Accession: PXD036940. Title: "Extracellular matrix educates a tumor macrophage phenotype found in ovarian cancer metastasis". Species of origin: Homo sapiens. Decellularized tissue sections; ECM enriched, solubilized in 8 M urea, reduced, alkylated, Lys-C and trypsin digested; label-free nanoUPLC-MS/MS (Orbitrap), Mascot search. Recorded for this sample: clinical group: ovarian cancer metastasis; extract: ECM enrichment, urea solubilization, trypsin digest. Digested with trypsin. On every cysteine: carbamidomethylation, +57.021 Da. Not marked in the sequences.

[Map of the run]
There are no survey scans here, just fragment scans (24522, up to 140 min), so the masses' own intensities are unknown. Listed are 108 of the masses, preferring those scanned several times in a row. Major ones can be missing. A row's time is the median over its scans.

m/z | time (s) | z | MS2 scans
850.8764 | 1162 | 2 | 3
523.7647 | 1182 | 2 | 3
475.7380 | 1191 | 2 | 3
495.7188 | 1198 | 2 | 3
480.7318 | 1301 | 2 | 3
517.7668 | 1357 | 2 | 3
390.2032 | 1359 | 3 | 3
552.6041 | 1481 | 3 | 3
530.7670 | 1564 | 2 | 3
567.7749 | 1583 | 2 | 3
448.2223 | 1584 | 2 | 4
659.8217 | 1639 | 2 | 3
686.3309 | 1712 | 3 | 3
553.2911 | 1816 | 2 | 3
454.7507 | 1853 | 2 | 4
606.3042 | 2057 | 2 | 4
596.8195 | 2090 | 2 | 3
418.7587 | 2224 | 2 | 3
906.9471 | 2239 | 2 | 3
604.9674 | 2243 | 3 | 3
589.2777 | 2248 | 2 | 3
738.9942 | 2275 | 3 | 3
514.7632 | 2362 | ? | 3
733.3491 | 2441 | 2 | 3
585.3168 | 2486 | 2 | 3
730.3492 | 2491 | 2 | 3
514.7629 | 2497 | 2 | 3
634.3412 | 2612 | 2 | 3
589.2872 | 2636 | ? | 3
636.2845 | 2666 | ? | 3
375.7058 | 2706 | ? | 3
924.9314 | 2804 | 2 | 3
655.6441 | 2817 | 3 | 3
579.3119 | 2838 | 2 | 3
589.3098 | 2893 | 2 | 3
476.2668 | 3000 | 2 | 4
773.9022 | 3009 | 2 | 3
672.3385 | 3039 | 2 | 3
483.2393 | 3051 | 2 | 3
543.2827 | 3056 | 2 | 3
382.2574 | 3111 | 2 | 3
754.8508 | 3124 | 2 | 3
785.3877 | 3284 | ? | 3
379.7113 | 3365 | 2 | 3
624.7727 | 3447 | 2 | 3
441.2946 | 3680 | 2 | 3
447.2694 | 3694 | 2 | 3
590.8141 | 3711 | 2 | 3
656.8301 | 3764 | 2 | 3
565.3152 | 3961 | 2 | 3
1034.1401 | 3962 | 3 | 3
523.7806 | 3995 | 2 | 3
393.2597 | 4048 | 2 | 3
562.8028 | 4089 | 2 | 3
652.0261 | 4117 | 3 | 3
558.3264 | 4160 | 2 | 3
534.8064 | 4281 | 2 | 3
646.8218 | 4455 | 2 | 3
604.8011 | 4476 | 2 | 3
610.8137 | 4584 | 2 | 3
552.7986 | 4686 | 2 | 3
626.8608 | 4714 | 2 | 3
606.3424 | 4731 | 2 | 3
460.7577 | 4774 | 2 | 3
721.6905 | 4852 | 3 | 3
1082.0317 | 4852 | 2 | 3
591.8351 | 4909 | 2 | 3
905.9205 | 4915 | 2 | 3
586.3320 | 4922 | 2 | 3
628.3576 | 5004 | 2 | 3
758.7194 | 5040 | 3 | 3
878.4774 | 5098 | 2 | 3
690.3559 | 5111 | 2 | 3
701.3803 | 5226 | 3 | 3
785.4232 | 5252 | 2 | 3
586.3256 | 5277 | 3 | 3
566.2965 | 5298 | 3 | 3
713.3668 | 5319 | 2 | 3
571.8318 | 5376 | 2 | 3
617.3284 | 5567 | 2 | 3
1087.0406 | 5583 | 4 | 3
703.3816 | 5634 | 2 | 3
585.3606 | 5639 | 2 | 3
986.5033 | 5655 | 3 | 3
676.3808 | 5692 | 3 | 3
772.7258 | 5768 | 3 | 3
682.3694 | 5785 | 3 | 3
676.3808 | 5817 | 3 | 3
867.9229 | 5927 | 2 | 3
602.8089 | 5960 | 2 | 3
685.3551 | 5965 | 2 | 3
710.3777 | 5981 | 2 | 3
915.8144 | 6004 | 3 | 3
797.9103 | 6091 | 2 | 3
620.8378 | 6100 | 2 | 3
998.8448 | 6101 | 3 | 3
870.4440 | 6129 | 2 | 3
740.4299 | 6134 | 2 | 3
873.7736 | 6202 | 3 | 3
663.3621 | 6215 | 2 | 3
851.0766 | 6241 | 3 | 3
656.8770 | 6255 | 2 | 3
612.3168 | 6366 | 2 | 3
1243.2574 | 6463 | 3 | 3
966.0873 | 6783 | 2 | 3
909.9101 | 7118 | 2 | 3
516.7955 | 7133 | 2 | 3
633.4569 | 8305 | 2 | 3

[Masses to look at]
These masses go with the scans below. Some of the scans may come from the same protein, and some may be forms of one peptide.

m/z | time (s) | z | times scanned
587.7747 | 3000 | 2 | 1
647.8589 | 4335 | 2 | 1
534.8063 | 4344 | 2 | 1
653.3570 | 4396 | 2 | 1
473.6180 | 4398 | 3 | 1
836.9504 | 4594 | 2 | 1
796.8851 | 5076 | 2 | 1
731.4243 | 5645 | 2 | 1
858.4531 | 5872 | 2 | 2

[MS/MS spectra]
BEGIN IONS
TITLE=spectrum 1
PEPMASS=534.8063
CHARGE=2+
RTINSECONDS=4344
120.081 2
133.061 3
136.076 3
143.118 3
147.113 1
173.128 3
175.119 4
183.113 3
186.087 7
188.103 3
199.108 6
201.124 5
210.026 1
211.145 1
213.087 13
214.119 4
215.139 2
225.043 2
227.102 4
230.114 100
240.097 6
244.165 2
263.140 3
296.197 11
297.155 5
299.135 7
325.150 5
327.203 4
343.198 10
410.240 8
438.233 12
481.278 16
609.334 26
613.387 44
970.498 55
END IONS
Putative peptide: none found

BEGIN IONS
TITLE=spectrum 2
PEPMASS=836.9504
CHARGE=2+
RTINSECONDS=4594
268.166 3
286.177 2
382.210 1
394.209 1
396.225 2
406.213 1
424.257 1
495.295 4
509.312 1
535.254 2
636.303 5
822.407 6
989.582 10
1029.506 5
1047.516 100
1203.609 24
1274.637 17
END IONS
Putative peptide: AITIAGVPQSVTECVK
Confidence: 0.99
Marked peaks: b3-H2O at 268.166, b3 at 286.177, internal-GVPQ at 382.210, y3 at 406.213, b6-H2O at 509.312, y4 at 535.254, y5 at 636.303, y7 at 822.407, y9-H2O at 1029.506, y9 at 1047.516, y11 at 1203.609, y12 at 1274.637

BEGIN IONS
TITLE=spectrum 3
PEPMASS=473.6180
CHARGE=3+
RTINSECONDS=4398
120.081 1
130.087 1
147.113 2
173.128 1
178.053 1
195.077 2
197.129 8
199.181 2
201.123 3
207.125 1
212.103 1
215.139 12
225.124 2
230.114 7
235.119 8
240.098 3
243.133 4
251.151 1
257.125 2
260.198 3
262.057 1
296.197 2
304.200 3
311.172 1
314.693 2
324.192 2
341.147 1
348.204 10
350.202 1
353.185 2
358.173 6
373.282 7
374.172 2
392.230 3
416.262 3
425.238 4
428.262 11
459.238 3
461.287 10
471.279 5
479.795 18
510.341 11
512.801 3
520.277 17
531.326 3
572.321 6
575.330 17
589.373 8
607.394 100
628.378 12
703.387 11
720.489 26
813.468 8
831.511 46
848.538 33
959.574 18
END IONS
Putative peptide: ELVTQQLPHLLK
Confidence: 0.99
Marked peaks: y1-NH3 at 130.087, y1 at 147.113, internal-VT-CO at 173.128, internal-VT at 201.123, internal-PH-CO at 207.125, internal-TQ-H2O at 212.103, a2 at 215.139, b2-H2O at 225.124, internal-TQ at 230.114, internal-PH at 235.119, b2 at 243.133, internal-HL at 251.151, internal-QQ at 257.125, y2 at 260.198, y5^2+ at 304.200, b3-H2O at 324.192, internal-LPH at 348.204, internal-TQQ at 358.173, y3 at 373.282, y7-NH3^2+ at 416.262, b4-H2O at 425.238, internal-LPHL at 461.287, y4 at 510.341, y5 at 607.394, y7-NH3 at 831.511, y7 at 848.538, y8-NH3 at 959.574

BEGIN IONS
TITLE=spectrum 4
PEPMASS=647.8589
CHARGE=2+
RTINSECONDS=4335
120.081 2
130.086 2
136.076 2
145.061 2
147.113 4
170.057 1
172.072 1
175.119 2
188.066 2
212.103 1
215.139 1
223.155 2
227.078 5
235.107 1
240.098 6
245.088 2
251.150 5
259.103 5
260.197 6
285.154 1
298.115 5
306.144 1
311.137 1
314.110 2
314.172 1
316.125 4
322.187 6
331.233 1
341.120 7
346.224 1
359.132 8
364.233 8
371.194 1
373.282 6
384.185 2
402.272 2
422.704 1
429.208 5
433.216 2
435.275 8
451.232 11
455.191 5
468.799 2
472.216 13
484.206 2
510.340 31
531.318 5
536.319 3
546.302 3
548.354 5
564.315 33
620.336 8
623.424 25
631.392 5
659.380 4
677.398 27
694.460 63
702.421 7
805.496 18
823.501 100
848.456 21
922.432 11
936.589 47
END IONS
Putative peptide: (carb)-GSGNLEAIHIIK
Confidence: 0.85
Marked peaks: y1-NH3 at 130.086, internal-SG at 145.061, y1 at 147.113, b2-H2O at 170.057, internal-GN at 172.072, b2 at 188.066, internal-IH-CO at 223.155, b3-H2O at 227.078, b3 at 245.088, internal-IH at 251.150, internal-SGN at 259.103, y2 at 260.197, internal-GNL at 285.154, internal-LEA at 314.172, internal-AIH at 322.187, b4-H2O at 341.120, b4 at 359.132, internal-IHI at 364.233, y3 at 373.282, internal-AIHI at 435.275, internal-EAIH at 451.232, b5-NH3 at 455.191, y8^2+ at 468.799, b5 at 472.216, y4 at 510.340, y5 at 623.424, y6 at 694.460, y7-H2O at 805.496, y7 at 823.501, b9 at 922.432, y8 at 936.589

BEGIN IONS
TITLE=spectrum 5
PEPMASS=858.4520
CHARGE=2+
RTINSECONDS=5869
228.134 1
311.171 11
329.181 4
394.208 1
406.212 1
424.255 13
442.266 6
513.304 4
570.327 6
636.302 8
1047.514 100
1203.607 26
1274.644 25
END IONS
Compared with scan 2, this peptide measures about 43.00 Da heavier. The peaks in common include scan 2's y3, y5, y9, y11 and y12. Moved by the same mass: that scan's b3 to 329.181.
Putative peptide: (carb)-AITIAGVPQSVTECVK
Confidence: 0.90
Marked peaks: b2 at 228.134, b3-H2O at 311.171, b3 at 329.181, y3 at 406.212, b4-H2O at 424.255, b4 at 442.266, b5 at 513.304, b6 at 570.327, y5 at 636.302, y9 at 1047.514, y11 at 1203.607, y12 at 1274.644

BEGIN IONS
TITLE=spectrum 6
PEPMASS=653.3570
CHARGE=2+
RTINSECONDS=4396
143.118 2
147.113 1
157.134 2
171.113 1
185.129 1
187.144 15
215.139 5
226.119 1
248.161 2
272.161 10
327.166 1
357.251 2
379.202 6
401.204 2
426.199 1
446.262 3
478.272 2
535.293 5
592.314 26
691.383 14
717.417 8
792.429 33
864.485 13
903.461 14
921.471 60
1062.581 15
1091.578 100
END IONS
Putative peptide: unidentified

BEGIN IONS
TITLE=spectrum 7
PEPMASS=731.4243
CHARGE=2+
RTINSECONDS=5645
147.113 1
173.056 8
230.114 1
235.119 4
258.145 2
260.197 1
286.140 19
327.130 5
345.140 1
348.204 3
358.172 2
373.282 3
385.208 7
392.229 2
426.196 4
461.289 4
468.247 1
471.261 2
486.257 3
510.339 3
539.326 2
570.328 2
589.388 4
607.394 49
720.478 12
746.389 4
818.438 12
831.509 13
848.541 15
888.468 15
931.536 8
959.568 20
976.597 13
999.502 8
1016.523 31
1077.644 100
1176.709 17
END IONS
Relative to scan 3, this peptide measures about 43.00 Da heavier. Shared peaks include that scan's y1, y2, y3, y4, y5 and y7. Moved by the same mass: scan 3's b2 to 286.140.
Putative peptide: (carb)-ELVTQQLPHLLK
Confidence: 0.90
Marked peaks: y1 at 147.113, b1 at 173.056, internal-TQ at 230.114, internal-PH at 235.119, a2 at 258.145, y2 at 260.197, b2 at 286.140, internal-LPH at 348.204, internal-TQQ at 358.172, y3 at 373.282, b3 at 385.208, internal-LPHL at 461.289, b4-H2O at 468.247, b4 at 486.257, y4 at 510.339, y9^2+ at 539.326, y5 at 607.394, y6 at 720.478, y7-NH3 at 831.509, y7 at 848.541, y8-NH3 at 959.568, y8 at 976.597, y9 at 1077.644, y10 at 1176.709

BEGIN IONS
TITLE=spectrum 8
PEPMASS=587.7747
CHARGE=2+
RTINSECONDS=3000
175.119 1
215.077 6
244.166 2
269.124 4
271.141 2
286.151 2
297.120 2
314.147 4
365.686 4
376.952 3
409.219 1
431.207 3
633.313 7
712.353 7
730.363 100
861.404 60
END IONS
Putative peptide: (carb)-NGVMPSHFSR
Confidence: 0.80
Marked peaks: y1 at 175.119, b2 at 215.077, a3 at 286.151, b3-NH3 at 297.120, b3 at 314.147, y6^2+ at 365.686, y3 at 409.219, y7^2+ at 431.207, y5 at 633.313, y6-H2O at 712.353, y6 at 730.363, y7 at 861.404

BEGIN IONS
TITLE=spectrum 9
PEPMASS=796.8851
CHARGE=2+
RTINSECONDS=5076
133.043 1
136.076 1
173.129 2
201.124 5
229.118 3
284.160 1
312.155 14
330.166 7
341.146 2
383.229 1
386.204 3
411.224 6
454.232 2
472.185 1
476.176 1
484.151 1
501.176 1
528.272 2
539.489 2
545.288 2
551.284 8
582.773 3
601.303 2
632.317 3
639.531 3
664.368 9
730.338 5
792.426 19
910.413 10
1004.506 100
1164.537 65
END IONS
Putative peptide: N(deam)LTVCPDGALFEQK
Confidence: 0.98
Marked peaks: imm(C(cam)) at 133.043, a2 at 201.124, b2 at 229.118, b3-H2O at 312.155, b3 at 330.166, internal-PDGA at 341.146, y3-H2O at 386.204, b4-H2O at 411.224, y8^2+ at 454.232, internal-VCPD at 472.185, y4 at 551.284, y10^2+ at 582.773, internal-PDGALF at 601.303, y5 at 664.368, y7 at 792.426, y9 at 1004.506, y10 at 1164.537

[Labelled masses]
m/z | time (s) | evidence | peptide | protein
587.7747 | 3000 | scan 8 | (carb)-NGVMPSHFSR (uncertain) | RPS19, if the peptide is right
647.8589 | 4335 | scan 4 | (carb)-GSGNLEAIHIIK | CCT2
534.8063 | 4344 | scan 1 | no label | -
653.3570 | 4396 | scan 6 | no label | -
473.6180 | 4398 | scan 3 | ELVTQQLPHLLK | S100A13
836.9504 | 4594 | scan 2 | AITIAGVPQSVTECVK | PCBP1
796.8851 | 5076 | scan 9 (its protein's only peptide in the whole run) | N(deam)LTVCPDGALFEQK | ATP1B3 (rests on one peptide)
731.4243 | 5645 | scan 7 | (carb)-ELVTQQLPHLLK | S100A13
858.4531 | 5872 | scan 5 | (carb)-AITIAGVPQSVTECVK | PCBP1